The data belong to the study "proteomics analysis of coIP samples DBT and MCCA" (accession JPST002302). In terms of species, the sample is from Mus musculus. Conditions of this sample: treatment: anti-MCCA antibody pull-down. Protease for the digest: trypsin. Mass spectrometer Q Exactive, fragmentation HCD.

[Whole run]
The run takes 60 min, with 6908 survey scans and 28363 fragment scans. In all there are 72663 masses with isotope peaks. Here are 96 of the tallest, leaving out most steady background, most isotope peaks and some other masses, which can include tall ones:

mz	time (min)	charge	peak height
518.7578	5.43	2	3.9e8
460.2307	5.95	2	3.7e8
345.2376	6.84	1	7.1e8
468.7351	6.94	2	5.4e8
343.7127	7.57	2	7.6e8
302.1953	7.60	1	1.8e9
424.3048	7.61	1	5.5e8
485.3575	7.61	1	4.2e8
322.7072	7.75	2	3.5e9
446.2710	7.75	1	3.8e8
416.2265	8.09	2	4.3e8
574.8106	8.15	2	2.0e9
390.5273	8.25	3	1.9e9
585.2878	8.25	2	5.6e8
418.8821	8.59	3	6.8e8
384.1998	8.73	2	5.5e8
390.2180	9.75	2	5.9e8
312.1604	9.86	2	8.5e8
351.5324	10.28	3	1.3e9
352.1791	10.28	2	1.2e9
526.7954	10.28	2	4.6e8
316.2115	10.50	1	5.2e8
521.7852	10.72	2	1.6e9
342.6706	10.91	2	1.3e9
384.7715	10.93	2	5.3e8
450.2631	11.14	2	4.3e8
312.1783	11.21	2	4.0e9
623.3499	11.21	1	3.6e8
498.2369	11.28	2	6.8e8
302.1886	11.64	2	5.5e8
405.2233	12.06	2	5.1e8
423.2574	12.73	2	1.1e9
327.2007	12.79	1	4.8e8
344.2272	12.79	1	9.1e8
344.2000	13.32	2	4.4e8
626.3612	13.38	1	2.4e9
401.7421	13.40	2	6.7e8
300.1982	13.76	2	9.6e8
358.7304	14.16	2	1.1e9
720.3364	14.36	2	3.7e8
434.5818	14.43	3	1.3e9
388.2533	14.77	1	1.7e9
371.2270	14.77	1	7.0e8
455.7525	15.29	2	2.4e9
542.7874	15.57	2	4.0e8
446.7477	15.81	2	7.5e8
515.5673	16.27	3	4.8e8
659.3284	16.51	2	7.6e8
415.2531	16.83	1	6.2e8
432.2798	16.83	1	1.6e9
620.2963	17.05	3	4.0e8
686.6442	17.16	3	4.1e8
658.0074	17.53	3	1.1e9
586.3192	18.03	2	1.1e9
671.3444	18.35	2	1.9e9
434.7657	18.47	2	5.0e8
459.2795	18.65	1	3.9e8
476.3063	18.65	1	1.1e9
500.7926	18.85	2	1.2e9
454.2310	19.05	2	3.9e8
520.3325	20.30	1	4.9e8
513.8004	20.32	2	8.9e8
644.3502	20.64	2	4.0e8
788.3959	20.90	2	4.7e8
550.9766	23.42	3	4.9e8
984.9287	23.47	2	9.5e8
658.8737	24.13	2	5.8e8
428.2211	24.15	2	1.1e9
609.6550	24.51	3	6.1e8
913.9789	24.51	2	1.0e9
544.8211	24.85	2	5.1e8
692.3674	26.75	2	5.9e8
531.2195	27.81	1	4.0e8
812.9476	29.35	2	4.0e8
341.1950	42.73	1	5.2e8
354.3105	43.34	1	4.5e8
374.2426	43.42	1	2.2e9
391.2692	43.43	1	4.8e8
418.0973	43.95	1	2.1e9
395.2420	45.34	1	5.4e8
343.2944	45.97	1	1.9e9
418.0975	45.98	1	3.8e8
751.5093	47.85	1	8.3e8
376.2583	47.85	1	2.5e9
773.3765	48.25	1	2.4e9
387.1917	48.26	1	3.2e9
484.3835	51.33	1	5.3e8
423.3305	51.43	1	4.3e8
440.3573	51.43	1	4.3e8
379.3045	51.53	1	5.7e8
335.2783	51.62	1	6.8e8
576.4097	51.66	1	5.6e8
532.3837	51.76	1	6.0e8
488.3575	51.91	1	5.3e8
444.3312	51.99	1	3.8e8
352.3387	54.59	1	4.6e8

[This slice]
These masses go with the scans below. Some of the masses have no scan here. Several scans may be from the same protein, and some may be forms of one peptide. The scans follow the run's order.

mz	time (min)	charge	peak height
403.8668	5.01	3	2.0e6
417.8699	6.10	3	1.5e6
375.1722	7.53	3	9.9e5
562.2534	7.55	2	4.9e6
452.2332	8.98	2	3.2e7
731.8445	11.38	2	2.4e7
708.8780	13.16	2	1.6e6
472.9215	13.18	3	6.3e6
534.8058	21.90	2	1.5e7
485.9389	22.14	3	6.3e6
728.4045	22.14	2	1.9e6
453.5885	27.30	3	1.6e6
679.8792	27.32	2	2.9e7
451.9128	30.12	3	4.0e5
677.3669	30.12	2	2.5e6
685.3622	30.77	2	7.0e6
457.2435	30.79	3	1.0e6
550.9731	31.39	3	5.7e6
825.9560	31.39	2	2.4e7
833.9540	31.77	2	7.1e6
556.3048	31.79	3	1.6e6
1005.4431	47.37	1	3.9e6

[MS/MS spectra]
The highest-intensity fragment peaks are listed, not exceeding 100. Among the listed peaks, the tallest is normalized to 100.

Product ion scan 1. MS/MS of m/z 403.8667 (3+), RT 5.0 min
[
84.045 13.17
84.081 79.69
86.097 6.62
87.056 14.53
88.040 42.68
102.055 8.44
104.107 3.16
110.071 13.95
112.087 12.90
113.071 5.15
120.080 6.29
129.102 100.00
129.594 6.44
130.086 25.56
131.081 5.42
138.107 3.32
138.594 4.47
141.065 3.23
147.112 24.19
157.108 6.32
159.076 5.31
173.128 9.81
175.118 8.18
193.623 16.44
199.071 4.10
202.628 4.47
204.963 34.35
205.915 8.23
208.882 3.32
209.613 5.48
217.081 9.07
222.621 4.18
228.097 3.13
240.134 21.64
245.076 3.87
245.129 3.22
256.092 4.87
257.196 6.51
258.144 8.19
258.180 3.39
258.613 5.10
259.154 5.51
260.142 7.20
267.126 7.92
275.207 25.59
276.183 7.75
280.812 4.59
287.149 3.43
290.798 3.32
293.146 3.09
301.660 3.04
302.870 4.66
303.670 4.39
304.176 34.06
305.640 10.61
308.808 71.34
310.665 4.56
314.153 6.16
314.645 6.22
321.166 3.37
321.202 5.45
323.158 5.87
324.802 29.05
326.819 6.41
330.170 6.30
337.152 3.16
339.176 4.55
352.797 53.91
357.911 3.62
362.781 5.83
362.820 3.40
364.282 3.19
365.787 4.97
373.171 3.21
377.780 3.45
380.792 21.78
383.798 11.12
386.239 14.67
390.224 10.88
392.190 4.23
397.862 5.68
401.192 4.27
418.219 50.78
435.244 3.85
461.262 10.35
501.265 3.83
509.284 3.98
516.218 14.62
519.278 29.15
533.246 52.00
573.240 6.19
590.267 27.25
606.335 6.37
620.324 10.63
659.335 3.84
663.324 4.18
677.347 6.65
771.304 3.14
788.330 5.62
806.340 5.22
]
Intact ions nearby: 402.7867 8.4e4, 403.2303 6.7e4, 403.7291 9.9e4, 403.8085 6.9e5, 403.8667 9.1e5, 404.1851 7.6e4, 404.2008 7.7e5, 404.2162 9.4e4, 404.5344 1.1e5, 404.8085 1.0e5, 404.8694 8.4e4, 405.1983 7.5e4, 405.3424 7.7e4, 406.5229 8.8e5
Ions assigned: y1 at 147.11, y2 at 275.21, y2 2+ at 138.11, y3 2+ at 202.63, y4 at 519.28, y4 2+ at 260.14, y5 at 620.32, y5 2+ at 310.67, y6 at 677.35, y6 2+ at 339.18, b2 at 304.18, b3 at 418.22, b3 2+ at 209.61, b4 at 533.25, b4 2+ at 267.13, b5 at 590.27, b7 at 806.34, y1-H2O at 129.10, y1-NH3 at 130.09, y2-H2O at 257.20, y2-NH3 at 258.18, y2-NH3 2+ at 129.59, y3-H2O at 386.24, y3-H2O 2+ at 193.62, y4-H2O at 501.27, y5-H2O 2+ at 301.66, y6-H2O at 659.34, y6-H2O 2+ at 330.17, b2-NH3 at 287.15, b3-NH3 at 401.19, b4-NH3 at 516.22, b4-NH3 2+ at 258.61, b5-NH3 at 573.24, b6-H2O 2+ at 337.15, b7-H2O at 788.33, a2 at 276.18, a3 at 390.22, prec-H2O 3+ at 397.86, internal DEK at 373.17, imm. E-H2O at 84.05, imm. K-NH3 at 84.08, imm. N at 87.06, imm. D at 88.04, imm. E at 102.06, imm. R-NH3 at 112.09, imm. F at 120.08
Sequences that fit:
* RFNDGTDEKK: 0.99

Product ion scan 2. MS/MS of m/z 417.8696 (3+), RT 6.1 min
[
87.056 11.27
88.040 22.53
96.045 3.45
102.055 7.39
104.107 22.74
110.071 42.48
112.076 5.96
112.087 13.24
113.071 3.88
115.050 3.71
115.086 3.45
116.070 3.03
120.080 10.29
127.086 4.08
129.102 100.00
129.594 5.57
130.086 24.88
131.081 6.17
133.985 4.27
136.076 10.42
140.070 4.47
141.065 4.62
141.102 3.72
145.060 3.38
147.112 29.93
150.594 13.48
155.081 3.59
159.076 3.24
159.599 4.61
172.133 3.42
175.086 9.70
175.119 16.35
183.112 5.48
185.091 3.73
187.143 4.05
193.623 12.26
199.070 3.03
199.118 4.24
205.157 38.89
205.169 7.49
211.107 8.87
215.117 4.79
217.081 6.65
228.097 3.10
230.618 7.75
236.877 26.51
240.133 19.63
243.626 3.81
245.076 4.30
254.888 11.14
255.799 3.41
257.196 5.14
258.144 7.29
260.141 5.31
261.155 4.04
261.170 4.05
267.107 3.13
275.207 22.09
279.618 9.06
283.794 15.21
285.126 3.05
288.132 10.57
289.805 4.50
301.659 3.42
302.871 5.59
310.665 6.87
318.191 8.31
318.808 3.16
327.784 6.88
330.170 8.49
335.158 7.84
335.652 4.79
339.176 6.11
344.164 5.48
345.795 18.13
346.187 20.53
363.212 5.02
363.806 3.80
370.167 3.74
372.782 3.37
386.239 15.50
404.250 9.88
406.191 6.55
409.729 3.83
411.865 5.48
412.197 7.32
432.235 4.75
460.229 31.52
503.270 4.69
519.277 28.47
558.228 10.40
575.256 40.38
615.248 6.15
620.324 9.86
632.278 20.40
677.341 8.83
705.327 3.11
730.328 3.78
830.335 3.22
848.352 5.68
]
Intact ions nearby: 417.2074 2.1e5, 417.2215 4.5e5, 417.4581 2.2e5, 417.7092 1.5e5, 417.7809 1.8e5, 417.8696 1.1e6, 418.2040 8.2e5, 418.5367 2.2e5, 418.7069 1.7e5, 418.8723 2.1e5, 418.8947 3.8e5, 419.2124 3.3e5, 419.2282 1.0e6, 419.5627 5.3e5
Relative to scan 1, this peptide measures about 42.01 Da heavier. Shared peaks include scan 1's y1, y2, y4, y4 2+, y5, y5 2+, y6 and y6 2+. Shifted by that mass, divided by the ion's charge: scan 1's b2 to 346.19, b3 to 460.23, b3 2+ to 230.62, b4 to 575.26, b4 2+ to 288.13.
Ions assigned: y1 at 147.11, y2 at 275.21, y3 at 404.25, y4 at 519.28, y4 2+ at 260.14, y5 at 620.32, y5 2+ at 310.67, y6 at 677.34, y6 2+ at 339.18, b1 at 199.12, b2 at 346.19, b3 at 460.23, b3 2+ at 230.62, b4 at 575.26, b4 2+ at 288.13, b5 at 632.28, b7 at 848.35, y1-H2O at 129.10, y1-NH3 at 130.09, y2-H2O at 257.20, y2-NH3 2+ at 129.59, y3-H2O at 386.24, y3-H2O 2+ at 193.62, y5-H2O 2+ at 301.66, y6-H2O 2+ at 330.17, b4-NH3 at 558.23, b4-NH3 2+ at 279.62, b5-NH3 at 615.25, b7-H2O at 830.34, a2 at 318.19, a3 at 432.24, prec-H2O 3+ at 411.87, prec-NH3 3+ at 412.20, imm. N at 87.06, imm. D at 88.04, imm. E at 102.06, imm. R-NH3 at 112.09, imm. F at 120.08
Sequences that fit:
* [Acetyl]-RFNDGTDEKK: 0.90

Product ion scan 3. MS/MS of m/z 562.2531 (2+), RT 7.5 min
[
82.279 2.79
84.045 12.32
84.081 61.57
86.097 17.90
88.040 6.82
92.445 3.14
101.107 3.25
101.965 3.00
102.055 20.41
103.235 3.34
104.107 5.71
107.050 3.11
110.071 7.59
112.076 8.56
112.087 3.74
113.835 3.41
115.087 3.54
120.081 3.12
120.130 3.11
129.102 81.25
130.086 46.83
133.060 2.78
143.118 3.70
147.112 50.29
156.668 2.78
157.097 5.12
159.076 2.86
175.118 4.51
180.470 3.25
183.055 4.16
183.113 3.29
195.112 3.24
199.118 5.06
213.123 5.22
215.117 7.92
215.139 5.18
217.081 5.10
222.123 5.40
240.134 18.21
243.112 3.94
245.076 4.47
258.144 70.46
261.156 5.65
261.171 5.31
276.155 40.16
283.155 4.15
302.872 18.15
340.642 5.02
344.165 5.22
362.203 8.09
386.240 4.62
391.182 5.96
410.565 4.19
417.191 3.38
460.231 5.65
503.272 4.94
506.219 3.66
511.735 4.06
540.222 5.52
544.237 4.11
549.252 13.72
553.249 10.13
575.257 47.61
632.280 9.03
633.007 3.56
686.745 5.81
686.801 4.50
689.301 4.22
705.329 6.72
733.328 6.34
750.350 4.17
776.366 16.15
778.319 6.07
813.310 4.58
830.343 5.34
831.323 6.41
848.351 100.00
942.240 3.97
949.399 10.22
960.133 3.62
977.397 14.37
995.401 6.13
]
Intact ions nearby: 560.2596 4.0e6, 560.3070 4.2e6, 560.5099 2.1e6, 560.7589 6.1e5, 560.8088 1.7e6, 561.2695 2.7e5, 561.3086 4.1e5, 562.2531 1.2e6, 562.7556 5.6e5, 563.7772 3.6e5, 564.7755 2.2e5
Against scan 2, this peptide measures about 128.10 Da lighter. The peaks in common include that scan's b1, b3, b4, b5, b7 and y1. Moved by the same mass: scan 2's y3 to 276.16 (y2 here), y4 to 391.18 (y3 here), y6 to 549.25 (y5 here).
Ions assigned: y1 at 147.11, y2 at 276.16, y3 at 391.18, y5 at 549.25, y7 at 778.32, b1 at 199.12, b3 at 460.23, b4 at 575.26, b5 at 632.28, b6 at 733.33, b7 at 848.35, b8 at 977.40, y1-H2O at 129.10, y1-NH3 at 130.09, y2-H2O at 258.14, b7-H2O at 830.34, b7-NH3 at 831.32, a6 at 705.33, a8 at 949.40, prec-H2O 2+ at 553.25, internal GT at 159.08, internal TD at 217.08, internal DE at 245.08, imm. E-H2O at 84.05, imm. K-NH3 at 84.08, imm. D at 88.04, imm. K at 101.11, imm. E at 102.06, imm. R-NH3 at 112.09, imm. F at 120.08
Sequences that fit:
* [Acetyl]-RFNDGTDEK: 0.85

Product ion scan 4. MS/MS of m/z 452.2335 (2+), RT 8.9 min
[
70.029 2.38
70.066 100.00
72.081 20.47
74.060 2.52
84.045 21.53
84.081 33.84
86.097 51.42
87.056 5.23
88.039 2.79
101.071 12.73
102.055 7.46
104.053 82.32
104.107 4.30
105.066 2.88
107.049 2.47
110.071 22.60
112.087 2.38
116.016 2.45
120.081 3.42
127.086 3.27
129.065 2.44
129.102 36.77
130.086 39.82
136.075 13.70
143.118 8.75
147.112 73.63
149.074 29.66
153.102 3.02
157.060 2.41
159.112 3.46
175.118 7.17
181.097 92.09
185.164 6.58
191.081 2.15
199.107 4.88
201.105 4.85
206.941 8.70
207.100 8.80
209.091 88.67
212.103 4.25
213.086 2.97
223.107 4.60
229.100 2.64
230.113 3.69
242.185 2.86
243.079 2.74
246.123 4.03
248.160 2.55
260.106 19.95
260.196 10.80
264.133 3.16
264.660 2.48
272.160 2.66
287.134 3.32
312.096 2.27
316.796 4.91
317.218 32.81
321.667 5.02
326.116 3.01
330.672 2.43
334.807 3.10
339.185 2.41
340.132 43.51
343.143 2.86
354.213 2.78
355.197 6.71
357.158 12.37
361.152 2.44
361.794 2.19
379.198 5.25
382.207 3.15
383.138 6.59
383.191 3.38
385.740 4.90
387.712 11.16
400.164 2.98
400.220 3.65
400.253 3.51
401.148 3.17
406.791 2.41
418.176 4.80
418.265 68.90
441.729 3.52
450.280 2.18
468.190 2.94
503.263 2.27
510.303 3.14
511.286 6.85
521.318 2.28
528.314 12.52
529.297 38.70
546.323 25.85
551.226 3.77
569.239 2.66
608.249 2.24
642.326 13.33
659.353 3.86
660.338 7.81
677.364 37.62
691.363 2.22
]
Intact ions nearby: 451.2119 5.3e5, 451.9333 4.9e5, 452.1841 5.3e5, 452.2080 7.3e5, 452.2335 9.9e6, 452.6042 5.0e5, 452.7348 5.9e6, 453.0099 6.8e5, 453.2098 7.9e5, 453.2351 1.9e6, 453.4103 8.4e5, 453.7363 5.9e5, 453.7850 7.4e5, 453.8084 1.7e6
Ions assigned: y1 at 147.11, y2 at 260.20, y3 at 317.22, y4 at 418.27, y5 at 546.32, y6 at 677.36, y6 2+ at 339.19, y7 2+ at 387.71, y1-H2O at 129.10, y1-NH3 at 130.09, y2-H2O at 242.19, y4-H2O at 400.25, y5-H2O at 528.31, y5-NH3 at 529.30, y5-H2O 2+ at 264.66, y6-H2O at 659.35, y6-NH3 at 660.34, y6-NH3 2+ at 330.67, y7-NH3 2+ at 379.20, b2-H2O at 209.09, b3-H2O at 340.13, b4-H2O at 468.19, b5-H2O at 569.24, a1 at 102.06, a2 at 199.11, internal PM-CO at 201.11, internal QT-H2O at 212.10, internal PM at 229.10, internal QT at 230.11, internal MQ at 260.11, internal TGI at 272.16, internal QTG at 287.13, internal MQT-H2O at 343.14, internal PMQ at 357.16, internal MQT at 361.15, internal QTGI at 400.22, internal MQTG at 418.18, imm. P at 70.07, imm. T at 74.06, imm. E-H2O at 84.05, imm. K-NH3 at 84.08, imm. L/I at 86.10, imm. Q at 101.07, imm. M at 104.05
Sequences that fit:
* EPMQTGIK: 0.75
* EPMQTGLK: 0.25
Leucine and isoleucine cannot be told apart here.

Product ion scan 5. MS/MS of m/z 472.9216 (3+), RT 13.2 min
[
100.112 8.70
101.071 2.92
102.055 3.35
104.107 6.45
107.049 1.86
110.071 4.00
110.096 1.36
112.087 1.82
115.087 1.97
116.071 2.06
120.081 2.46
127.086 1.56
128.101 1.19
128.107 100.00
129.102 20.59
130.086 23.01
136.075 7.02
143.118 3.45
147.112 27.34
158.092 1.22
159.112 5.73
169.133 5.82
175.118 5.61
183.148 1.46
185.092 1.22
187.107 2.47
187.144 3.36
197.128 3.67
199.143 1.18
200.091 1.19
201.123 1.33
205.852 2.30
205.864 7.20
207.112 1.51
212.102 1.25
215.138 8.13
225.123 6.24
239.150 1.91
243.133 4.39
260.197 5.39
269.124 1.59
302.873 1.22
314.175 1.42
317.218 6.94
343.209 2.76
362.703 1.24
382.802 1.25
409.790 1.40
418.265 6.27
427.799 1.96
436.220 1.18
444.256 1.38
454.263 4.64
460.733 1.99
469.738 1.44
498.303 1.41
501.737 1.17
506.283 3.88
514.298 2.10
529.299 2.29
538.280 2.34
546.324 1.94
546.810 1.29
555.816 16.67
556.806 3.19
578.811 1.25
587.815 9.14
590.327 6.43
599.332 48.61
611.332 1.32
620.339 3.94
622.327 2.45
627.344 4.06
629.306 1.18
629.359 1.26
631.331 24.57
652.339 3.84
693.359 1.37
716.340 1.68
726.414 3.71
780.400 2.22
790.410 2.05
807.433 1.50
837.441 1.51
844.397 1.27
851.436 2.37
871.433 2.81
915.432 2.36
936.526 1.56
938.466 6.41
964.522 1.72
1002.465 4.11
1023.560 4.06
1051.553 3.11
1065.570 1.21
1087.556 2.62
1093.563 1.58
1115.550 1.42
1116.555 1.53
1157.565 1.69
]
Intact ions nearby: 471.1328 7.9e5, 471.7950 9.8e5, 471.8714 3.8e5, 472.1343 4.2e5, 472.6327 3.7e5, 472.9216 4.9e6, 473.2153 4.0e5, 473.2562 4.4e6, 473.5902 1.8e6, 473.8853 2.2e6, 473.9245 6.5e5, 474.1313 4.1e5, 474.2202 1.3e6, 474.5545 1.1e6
Ions assigned: y1 at 147.11, y2 at 260.20, y3 at 317.22, y3 2+ at 159.11, y4 at 418.27, y5 at 546.32, y6 at 693.36, y7 at 790.41, y9 2+ at 538.28, y10 2+ at 587.82, y11 2+ at 631.33, b2 at 243.13, b4 at 498.30, b5 at 627.34, b5 2+ at 314.18, b6 2+ at 362.70, b7 at 871.43, b7 2+ at 436.22, b10 at 1157.57, y1-H2O at 129.10, y1-NH3 at 130.09, y4-NH3 2+ at 201.12, y5-NH3 at 529.30, y6-CH4SO at 629.36, y7-CH4SO at 726.41, y9-CH4SO 2+ at 506.28, y10-CH4SO 2+ at 555.82, y10-H2O 2+ at 578.81, y11-CH4SO 2+ at 599.33, y11-H2O 2+ at 622.33, b2-H2O at 225.12, b7-CH4SO at 807.43, b10-CH4SO at 1093.56, a1 at 128.11, a2 at 215.14, internal SV at 187.11, internal SVR at 343.21, imm. Q at 101.07, imm. E at 102.06, imm. R-NH3 at 112.09
Sequences that fit:
* [Acetyl]-ISVREPM[Oxidation]QTGIK: 0.85

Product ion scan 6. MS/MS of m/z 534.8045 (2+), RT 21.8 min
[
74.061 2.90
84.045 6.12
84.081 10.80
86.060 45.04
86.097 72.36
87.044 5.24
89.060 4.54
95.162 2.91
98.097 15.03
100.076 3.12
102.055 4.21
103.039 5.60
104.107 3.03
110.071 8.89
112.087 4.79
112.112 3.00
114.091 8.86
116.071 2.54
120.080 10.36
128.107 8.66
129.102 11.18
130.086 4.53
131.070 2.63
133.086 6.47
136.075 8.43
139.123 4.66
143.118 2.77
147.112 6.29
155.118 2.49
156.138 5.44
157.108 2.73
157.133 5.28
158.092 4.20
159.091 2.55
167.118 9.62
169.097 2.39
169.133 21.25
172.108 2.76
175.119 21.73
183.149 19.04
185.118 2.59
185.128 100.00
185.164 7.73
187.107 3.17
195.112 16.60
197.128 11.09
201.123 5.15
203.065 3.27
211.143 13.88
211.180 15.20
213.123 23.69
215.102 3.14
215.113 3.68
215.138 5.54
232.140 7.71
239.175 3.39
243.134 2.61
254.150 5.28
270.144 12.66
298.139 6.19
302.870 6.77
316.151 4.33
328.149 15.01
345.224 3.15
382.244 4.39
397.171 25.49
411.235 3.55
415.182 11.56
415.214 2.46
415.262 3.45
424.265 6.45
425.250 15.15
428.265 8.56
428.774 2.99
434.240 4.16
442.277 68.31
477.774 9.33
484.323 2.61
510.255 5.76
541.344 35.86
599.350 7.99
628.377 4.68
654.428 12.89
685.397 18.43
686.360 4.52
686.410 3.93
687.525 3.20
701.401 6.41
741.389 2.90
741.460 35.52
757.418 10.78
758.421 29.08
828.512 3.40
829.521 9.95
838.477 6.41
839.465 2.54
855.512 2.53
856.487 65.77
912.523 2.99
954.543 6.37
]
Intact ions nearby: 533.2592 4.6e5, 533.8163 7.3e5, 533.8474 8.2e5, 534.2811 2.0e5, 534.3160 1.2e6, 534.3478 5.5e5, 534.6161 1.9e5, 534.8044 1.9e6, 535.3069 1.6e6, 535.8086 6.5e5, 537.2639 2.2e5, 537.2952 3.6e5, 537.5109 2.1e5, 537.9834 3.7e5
Ions assigned: y1 at 175.12, y2 at 232.14, y3 at 345.22, y4 at 442.28, y5 at 541.34, y6 at 654.43, y7 at 741.46, y8 at 856.49, b2 at 213.12, b3 at 328.15, b4 at 415.18, y1-H2O at 157.11, y1-NH3 at 158.09, y2-NH3 at 215.11, y4-H2O at 424.27, y4-NH3 at 425.25, y8-H2O at 838.48, y8-NH3 at 839.47, b2-H2O at 195.11, b4-H2O at 397.17, b5-H2O at 510.26, a1 at 86.06, a2 at 185.13, internal VP-CO at 169.13, internal PI-CO at 183.15, internal VD-CO at 187.11, internal VP at 197.13, internal SL at 201.12, internal DS at 203.07, internal PI at 211.14, internal VD at 215.10, internal DSL-H2O at 298.14, internal DSL at 316.15, internal VDSL at 415.21, imm. L/I at 86.10, imm. R-NH3 at 112.09
Sequences that fit:
* [Acetyl]-AVDSLVPIGR: 0.85

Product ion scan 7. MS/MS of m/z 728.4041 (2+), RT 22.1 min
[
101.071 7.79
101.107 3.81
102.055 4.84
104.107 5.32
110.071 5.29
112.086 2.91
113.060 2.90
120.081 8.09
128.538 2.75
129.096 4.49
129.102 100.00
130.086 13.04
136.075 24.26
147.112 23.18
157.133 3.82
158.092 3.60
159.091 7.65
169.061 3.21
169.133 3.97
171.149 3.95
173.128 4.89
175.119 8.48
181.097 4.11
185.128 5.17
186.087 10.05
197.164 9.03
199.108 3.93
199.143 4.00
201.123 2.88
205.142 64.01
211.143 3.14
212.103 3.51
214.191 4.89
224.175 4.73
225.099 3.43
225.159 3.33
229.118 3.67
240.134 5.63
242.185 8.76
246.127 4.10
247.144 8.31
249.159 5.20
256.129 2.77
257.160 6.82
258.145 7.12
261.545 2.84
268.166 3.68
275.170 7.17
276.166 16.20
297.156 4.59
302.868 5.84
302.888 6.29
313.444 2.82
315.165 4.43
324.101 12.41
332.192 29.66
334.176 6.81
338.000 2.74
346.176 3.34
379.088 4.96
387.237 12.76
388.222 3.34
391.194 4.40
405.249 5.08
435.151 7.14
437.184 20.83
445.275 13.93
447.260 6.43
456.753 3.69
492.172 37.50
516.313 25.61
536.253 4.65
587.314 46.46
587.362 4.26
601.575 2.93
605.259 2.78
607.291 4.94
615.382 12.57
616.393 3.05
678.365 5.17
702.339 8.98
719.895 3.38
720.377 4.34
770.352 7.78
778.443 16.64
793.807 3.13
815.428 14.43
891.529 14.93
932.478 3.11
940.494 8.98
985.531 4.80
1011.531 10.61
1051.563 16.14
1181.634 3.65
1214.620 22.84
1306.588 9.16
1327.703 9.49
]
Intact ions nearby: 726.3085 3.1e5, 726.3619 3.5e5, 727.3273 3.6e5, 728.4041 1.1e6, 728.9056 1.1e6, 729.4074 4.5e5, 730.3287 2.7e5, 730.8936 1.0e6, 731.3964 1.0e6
Ions assigned: y1 at 147.11, y2 at 275.17, y3 at 332.19, y4 at 445.28, y5 at 516.31, y6 at 615.38, y7 at 778.44, y8 at 891.53, y9 at 1051.56, y10 at 1214.62, y11 at 1327.70, b2 at 242.19, b3 at 405.25, b5 at 678.37, b7 at 940.49, b8 at 1011.53, b10 at 1181.63, y1-H2O at 129.10, y1-NH3 at 130.09, y2-H2O at 257.16, y2-NH3 at 258.15, y3-NH3 at 315.17, b2-H2O at 224.18, b2-NH3 at 225.16, b3-H2O at 387.24, b3-NH3 at 388.22, a1 at 101.11, a2 at 214.19, prec-NH3 2+ at 719.90, internal YVA at 334.18, internal LYC[Carbamidomethyl] at 437.18, internal IYVA at 447.26, internal C[Carbamidomethyl]IYV at 536.25, imm. Q at 101.07, imm. Y at 136.08
Sequences that fit:
* KLYC[Carbamidomethyl]IYVAIGQK: 0.99

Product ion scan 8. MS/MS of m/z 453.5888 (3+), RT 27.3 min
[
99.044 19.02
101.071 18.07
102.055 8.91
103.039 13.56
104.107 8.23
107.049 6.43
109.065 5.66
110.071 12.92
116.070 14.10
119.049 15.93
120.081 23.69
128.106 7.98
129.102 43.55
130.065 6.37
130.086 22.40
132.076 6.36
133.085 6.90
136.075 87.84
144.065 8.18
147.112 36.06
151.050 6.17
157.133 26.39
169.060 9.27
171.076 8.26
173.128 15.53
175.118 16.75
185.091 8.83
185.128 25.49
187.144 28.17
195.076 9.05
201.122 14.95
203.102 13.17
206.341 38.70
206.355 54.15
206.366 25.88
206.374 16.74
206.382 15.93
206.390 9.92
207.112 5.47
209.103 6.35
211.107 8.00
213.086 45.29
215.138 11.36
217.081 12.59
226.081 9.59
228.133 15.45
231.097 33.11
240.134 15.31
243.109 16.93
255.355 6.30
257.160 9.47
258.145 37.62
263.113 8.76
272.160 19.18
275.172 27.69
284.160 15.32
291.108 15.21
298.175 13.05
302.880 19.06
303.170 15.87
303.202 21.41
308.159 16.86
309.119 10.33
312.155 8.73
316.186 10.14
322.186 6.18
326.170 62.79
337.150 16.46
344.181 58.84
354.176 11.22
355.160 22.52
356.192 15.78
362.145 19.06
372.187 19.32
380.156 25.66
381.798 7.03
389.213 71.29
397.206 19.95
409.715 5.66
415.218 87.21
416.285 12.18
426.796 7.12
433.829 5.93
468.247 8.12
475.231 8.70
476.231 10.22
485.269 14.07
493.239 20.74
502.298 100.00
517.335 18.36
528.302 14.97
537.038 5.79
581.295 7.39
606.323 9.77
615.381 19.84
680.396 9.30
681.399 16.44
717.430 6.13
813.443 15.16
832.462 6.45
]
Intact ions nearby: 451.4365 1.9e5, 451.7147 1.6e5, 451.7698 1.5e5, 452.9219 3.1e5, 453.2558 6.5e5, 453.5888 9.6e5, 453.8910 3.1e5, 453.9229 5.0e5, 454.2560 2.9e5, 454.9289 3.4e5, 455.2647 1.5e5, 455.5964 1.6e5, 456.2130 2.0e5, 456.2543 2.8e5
Ions assigned: y1 at 147.11, y2 at 275.17, y3 at 389.21, y4 at 502.30, y5 at 615.38, b1 at 144.07, b2 at 231.10, b3 at 344.18, b4 at 415.22, b5 at 528.30, y1-H2O at 129.10, y1-NH3 at 130.09, y2-H2O at 257.16, y2-NH3 at 258.15, y3-NH3 at 372.19, y4-NH3 at 485.27, y7-H2O at 813.44, b2-H2O at 213.09, b3-H2O at 326.17, b4-H2O at 397.21, a1 at 116.07, a2 at 203.10, a3 at 316.19, internal SIA at 272.16, internal INQ at 356.19, imm. Q at 101.07
Sequences that fit:
* [Acetyl]-TSIAIDTIINQK: 0.90

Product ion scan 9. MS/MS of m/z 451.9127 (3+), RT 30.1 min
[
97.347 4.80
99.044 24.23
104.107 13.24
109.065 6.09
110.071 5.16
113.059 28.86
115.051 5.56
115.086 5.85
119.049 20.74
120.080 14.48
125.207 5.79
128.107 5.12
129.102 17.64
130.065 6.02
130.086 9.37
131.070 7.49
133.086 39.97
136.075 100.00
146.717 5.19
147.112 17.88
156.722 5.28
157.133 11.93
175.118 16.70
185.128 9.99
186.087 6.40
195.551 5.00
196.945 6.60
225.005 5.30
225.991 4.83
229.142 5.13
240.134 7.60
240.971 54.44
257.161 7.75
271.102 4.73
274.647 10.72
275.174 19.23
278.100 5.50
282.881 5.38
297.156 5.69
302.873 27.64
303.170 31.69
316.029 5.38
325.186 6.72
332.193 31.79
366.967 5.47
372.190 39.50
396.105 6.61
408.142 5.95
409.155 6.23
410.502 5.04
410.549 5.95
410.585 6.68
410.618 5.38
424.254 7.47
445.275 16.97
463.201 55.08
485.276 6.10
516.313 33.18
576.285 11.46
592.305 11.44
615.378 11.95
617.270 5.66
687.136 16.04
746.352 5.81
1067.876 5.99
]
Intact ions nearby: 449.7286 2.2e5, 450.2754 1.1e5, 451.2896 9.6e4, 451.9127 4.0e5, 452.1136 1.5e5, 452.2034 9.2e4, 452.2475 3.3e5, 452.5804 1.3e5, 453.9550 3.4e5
Against scan 7, the neutral mass is about 102.08 Da lighter. Shared peaks include scan 7's y1, y2, y3, y4, y5 and y6. Moved by the same mass: that scan's b3 to 303.17 (b2 here), b5 to 576.29 (b4 here).
Ions assigned: y1 at 147.11, y2 at 275.17, y3 at 332.19, y4 at 445.28, y5 at 516.31, y6 at 615.38, b2 at 303.17, b3 at 463.20, b4 at 576.29, y1-H2O at 129.10, y1-NH3 at 130.09, y2-H2O at 257.16, imm. Y at 136.08
Sequences that fit:
* [Delta:H(2)C(2)]-LYC[Carbamidomethyl]IYVAIGQK: 0.90

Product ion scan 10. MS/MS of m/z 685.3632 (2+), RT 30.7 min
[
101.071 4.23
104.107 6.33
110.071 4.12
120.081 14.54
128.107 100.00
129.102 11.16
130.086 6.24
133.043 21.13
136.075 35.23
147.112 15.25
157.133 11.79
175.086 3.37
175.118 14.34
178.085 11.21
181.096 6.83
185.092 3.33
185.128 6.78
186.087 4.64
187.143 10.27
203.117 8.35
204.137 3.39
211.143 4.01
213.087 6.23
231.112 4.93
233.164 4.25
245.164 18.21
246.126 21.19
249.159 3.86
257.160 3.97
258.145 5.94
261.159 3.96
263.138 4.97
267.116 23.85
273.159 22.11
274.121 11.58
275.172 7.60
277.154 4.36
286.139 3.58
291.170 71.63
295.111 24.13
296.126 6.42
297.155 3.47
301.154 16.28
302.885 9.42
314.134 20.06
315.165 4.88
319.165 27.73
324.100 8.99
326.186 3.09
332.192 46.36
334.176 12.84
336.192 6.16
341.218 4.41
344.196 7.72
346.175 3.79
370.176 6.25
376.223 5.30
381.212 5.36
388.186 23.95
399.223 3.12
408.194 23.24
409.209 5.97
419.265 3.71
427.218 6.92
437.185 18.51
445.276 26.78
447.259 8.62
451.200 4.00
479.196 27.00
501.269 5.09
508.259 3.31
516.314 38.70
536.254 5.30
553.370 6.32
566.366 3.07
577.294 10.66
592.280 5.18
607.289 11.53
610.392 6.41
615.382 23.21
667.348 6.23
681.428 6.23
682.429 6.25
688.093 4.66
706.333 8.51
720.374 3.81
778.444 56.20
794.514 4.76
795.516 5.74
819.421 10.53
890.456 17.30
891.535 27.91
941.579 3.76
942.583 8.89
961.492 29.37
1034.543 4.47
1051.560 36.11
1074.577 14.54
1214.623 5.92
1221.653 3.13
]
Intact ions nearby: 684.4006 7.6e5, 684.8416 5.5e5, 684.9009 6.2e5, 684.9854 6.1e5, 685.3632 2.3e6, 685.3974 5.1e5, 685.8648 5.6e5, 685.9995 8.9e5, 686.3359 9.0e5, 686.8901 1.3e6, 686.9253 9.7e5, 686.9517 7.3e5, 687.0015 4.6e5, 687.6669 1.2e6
Against scan 9, this peptide measures about 16.00 Da heavier. Shared peaks include that scan's y1, y2, y3, y4, y5 and y6. Moved by the same mass: scan 9's b2 to 319.17, b3 to 479.20, b4 to 592.28.
Ions assigned: y1 at 147.11, y2 at 275.17, y3 at 332.19, y4 at 445.28, y5 at 516.31, y6 at 615.38, y7 at 778.44, y8 at 891.54, y9 at 1051.56, y10 at 1214.62, b2 at 319.17, b3 at 479.20, b4 at 592.28, y1-H2O at 129.10, y1-NH3 at 130.09, y2-H2O at 257.16, y2-NH3 at 258.15, y3-NH3 at 315.17, y7-NH3 2+ at 381.21, b2-H2O at 301.15, a1 at 128.11, a2 at 291.17, a3 at 451.20, internal AI-CO at 157.13, internal AI at 185.13, internal GQ at 186.09, internal C[Carbamidomethyl]I-CO at 246.13, internal IY-CO at 249.16, internal YV at 263.14, internal C[Carbamidomethyl]I at 274.12, internal IY at 277.15, internal YC[Carbamidomethyl] at 324.10, internal YVA at 334.18, internal VAIG at 341.22, internal IYV at 376.22, internal YC[Carbamidomethyl]I at 437.19, internal IYVA at 447.26, internal C[Carbamidomethyl]IYV at 536.25, imm. Q at 101.07, imm. C(cam) at 133.04, imm. Y at 136.08
Sequences that fit:
* [Acetyl]-LYC[Carbamidomethyl]IYVAIGQK: 0.85

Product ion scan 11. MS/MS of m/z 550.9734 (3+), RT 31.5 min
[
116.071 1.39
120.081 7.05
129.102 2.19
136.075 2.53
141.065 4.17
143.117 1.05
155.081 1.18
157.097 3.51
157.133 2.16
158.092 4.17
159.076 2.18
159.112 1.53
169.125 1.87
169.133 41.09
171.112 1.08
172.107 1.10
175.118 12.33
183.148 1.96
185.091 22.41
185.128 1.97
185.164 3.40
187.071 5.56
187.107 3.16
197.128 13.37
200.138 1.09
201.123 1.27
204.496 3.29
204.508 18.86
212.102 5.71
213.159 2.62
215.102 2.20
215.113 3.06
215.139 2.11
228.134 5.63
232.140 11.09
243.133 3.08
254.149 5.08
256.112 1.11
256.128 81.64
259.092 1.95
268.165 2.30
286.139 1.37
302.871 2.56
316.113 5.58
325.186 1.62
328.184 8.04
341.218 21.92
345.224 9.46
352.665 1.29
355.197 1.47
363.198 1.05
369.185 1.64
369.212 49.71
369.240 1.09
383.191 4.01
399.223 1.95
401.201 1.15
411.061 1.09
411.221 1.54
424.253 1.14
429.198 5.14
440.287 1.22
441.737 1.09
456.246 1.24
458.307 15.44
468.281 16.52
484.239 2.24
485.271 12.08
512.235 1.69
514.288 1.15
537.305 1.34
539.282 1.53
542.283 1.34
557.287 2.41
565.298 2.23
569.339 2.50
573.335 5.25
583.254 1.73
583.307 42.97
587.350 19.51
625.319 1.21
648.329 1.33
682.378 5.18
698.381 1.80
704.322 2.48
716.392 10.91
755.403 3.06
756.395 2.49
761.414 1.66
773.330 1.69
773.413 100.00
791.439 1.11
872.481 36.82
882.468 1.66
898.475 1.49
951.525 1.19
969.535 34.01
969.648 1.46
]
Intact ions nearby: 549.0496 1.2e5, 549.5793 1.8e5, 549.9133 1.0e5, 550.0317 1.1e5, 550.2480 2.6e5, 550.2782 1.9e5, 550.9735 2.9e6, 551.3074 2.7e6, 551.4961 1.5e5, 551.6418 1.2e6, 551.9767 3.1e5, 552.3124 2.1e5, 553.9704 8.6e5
Ions assigned: y1 at 175.12, y2 at 232.14, y3 at 345.22, y4 at 458.31, y5 at 587.35, y6 at 716.39, y7 at 773.41, y8 at 872.48, y9 at 969.54, y9 2+ at 485.27, b2 at 185.09, b3 at 256.13, b4 at 369.21, b5 at 468.28, b6 at 583.31, b7 at 682.38, y1-NH3 at 158.09, y2-NH3 at 215.11, y5-H2O at 569.34, y6-H2O at 698.38, y7-H2O at 755.40, y9-H2O at 951.53, b6-H2O at 565.30, b8-H2O at 761.41, a2 at 157.10, a3 at 228.13, a4 at 341.22, a5 at 440.29, internal LG-CO at 143.12, internal AI-CO at 157.13, internal GE-CO at 159.08, internal VP-CO at 169.13, internal LG at 171.11, internal AI at 185.13, internal IV-CO at 185.16, internal GE at 187.07, internal VD-CO at 187.11, internal VP at 197.13, internal IV at 213.16, internal VD at 215.10, internal EL-CO at 215.14, internal EL at 243.13, internal PVG at 254.15, internal EE at 259.09, internal VGE at 286.14, internal GEE at 316.11, internal IVD at 328.18, internal PVGE at 383.19, internal AIVD at 399.22, internal VDVP at 411.22, internal GEEL at 429.20, internal PVGEE at 512.24, internal PVGEEL at 625.32
Sequences that fit:
* [Delta:H(2)C(2)]-TGAIVDVPVGEELLGR: 0.90

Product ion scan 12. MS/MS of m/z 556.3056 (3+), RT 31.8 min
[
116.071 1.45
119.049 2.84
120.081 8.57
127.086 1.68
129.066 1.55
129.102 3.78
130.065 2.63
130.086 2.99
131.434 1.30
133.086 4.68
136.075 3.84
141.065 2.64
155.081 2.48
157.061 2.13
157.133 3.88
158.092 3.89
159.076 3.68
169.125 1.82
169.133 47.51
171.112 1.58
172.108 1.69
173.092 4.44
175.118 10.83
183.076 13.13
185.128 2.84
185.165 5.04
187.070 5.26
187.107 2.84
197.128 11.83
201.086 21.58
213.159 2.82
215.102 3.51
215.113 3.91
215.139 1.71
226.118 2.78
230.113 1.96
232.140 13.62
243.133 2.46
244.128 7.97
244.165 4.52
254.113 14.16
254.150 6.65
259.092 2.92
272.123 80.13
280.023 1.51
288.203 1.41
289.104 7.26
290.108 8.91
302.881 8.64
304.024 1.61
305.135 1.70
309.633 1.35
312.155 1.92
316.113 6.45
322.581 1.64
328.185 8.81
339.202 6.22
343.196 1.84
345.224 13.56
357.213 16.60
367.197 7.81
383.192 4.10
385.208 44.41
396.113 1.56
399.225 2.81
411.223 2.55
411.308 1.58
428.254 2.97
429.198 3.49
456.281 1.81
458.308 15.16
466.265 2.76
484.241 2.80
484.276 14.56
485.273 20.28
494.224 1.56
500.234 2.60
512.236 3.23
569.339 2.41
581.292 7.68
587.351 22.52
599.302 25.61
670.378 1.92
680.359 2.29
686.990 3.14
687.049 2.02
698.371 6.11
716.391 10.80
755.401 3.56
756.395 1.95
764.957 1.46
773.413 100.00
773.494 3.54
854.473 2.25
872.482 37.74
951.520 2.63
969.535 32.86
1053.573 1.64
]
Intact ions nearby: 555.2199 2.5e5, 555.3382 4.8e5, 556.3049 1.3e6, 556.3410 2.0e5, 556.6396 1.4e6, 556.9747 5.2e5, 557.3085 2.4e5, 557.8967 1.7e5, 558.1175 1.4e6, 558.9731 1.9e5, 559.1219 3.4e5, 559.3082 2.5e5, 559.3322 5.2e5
Compared with scan 11, this peptide measures about 16.00 Da heavier. The peaks in common include that scan's y3, y4, y5, y6, y7, y8, y9 and y9 2+. Shifted by that mass: scan 11's b2 to 201.09, b3 to 272.12, b4 to 385.21, b5 to 484.28, b6 to 599.30.
Ions assigned: y1 at 175.12, y2 at 232.14, y3 at 345.22, y4 at 458.31, y5 at 587.35, y6 at 716.39, y7 at 773.41, y8 at 872.48, y9 at 969.54, y9 2+ at 485.27, b2 at 201.09, b3 at 272.12, b4 at 385.21, b5 at 484.28, b6 at 599.30, b7 at 698.37, b10 at 951.52, y1-NH3 at 158.09, y2-NH3 at 215.11, y5-H2O at 569.34, y7-H2O at 755.40, y8-H2O at 854.47, b2-H2O at 183.08, b3-H2O at 254.11, b4-H2O at 367.20, b5-H2O at 466.27, b6-H2O at 581.29, b7-H2O at 680.36, a1 at 116.07, a2 at 173.09, a3 at 244.13, a4 at 357.21, a5 at 456.28, a7 at 670.38, internal GA at 129.07, internal AI-CO at 157.13, internal GE-CO at 159.08, internal VP-CO at 169.13, internal LG at 171.11, internal AI at 185.13, internal IV-CO at 185.17, internal GE at 187.07, internal VD-CO at 187.11, internal VP at 197.13, internal IV at 213.16, internal VD at 215.10, internal EL-CO at 215.14, internal EL at 243.13, internal PVG at 254.15, internal EE at 259.09, internal DVP at 312.16, internal GEE at 316.11, internal IVD at 328.19, internal PVGE at 383.19, internal AIVD at 399.23, internal VDVP at 411.22, internal GEEL at 429.20, internal PVGEE at 512.24
Sequences that fit:
* [Acetyl]-TGAIVDVPVGEELLGR: 0.85

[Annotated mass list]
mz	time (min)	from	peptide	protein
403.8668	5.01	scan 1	RFNDGTDEKK	Atp5f1a
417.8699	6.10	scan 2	[Acetyl]-RFNDGTDEKK	Atp5f1a
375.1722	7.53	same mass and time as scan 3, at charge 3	[Acetyl]-RFNDGTDEK	Atp5f1a
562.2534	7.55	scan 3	[Acetyl]-RFNDGTDEK	Atp5f1a
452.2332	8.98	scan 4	EPMQTGIK (I or L uncertain)	Atp5f1a
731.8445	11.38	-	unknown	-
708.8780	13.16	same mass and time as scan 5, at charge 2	[Acetyl]-ISVREPM[Oxidation]QTGIK	Atp5f1a
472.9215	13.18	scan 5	[Acetyl]-ISVREPM[Oxidation]QTGIK	Atp5f1a
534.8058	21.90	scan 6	[Acetyl]-AVDSLVPIGR	Atp5f1a
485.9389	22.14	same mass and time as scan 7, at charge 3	KLYC[Carbamidomethyl]IYVAIGQK	Atp5f1a
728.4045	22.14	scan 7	KLYC[Carbamidomethyl]IYVAIGQK	Atp5f1a
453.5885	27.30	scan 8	[Acetyl]-TSIAIDTIINQK	Atp5f1a
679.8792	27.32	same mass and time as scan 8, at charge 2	[Acetyl]-TSIAIDTIINQK	Atp5f1a
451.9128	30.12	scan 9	[Delta:H(2)C(2)]-LYC[Carbamidomethyl]IYVAIGQK	Atp5f1a
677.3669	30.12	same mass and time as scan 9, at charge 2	[Delta:H(2)C(2)]-LYC[Carbamidomethyl]IYVAIGQK	Atp5f1a
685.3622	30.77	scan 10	[Acetyl]-LYC[Carbamidomethyl]IYVAIGQK	Atp5f1a
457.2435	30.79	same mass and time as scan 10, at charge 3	[Acetyl]-LYC[Carbamidomethyl]IYVAIGQK	Atp5f1a
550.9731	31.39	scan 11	[Delta:H(2)C(2)]-TGAIVDVPVGEELLGR	Atp5f1a
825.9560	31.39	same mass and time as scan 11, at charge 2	[Delta:H(2)C(2)]-TGAIVDVPVGEELLGR	Atp5f1a
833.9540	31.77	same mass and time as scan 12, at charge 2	[Acetyl]-TGAIVDVPVGEELLGR	Atp5f1a
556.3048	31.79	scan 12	[Acetyl]-TGAIVDVPVGEELLGR	Atp5f1a
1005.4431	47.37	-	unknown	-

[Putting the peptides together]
- Scans 1, 2, 3, 4, 5, 6, 7, 8, 9, 10, 11 and 12: 9 peptides of ATP synthase F(1) complex subunit alpha, mitochondrial (Atp5f1a, Q03265). These scans cover residues 134-149, 183-204 and 219-252 of its 553 residues.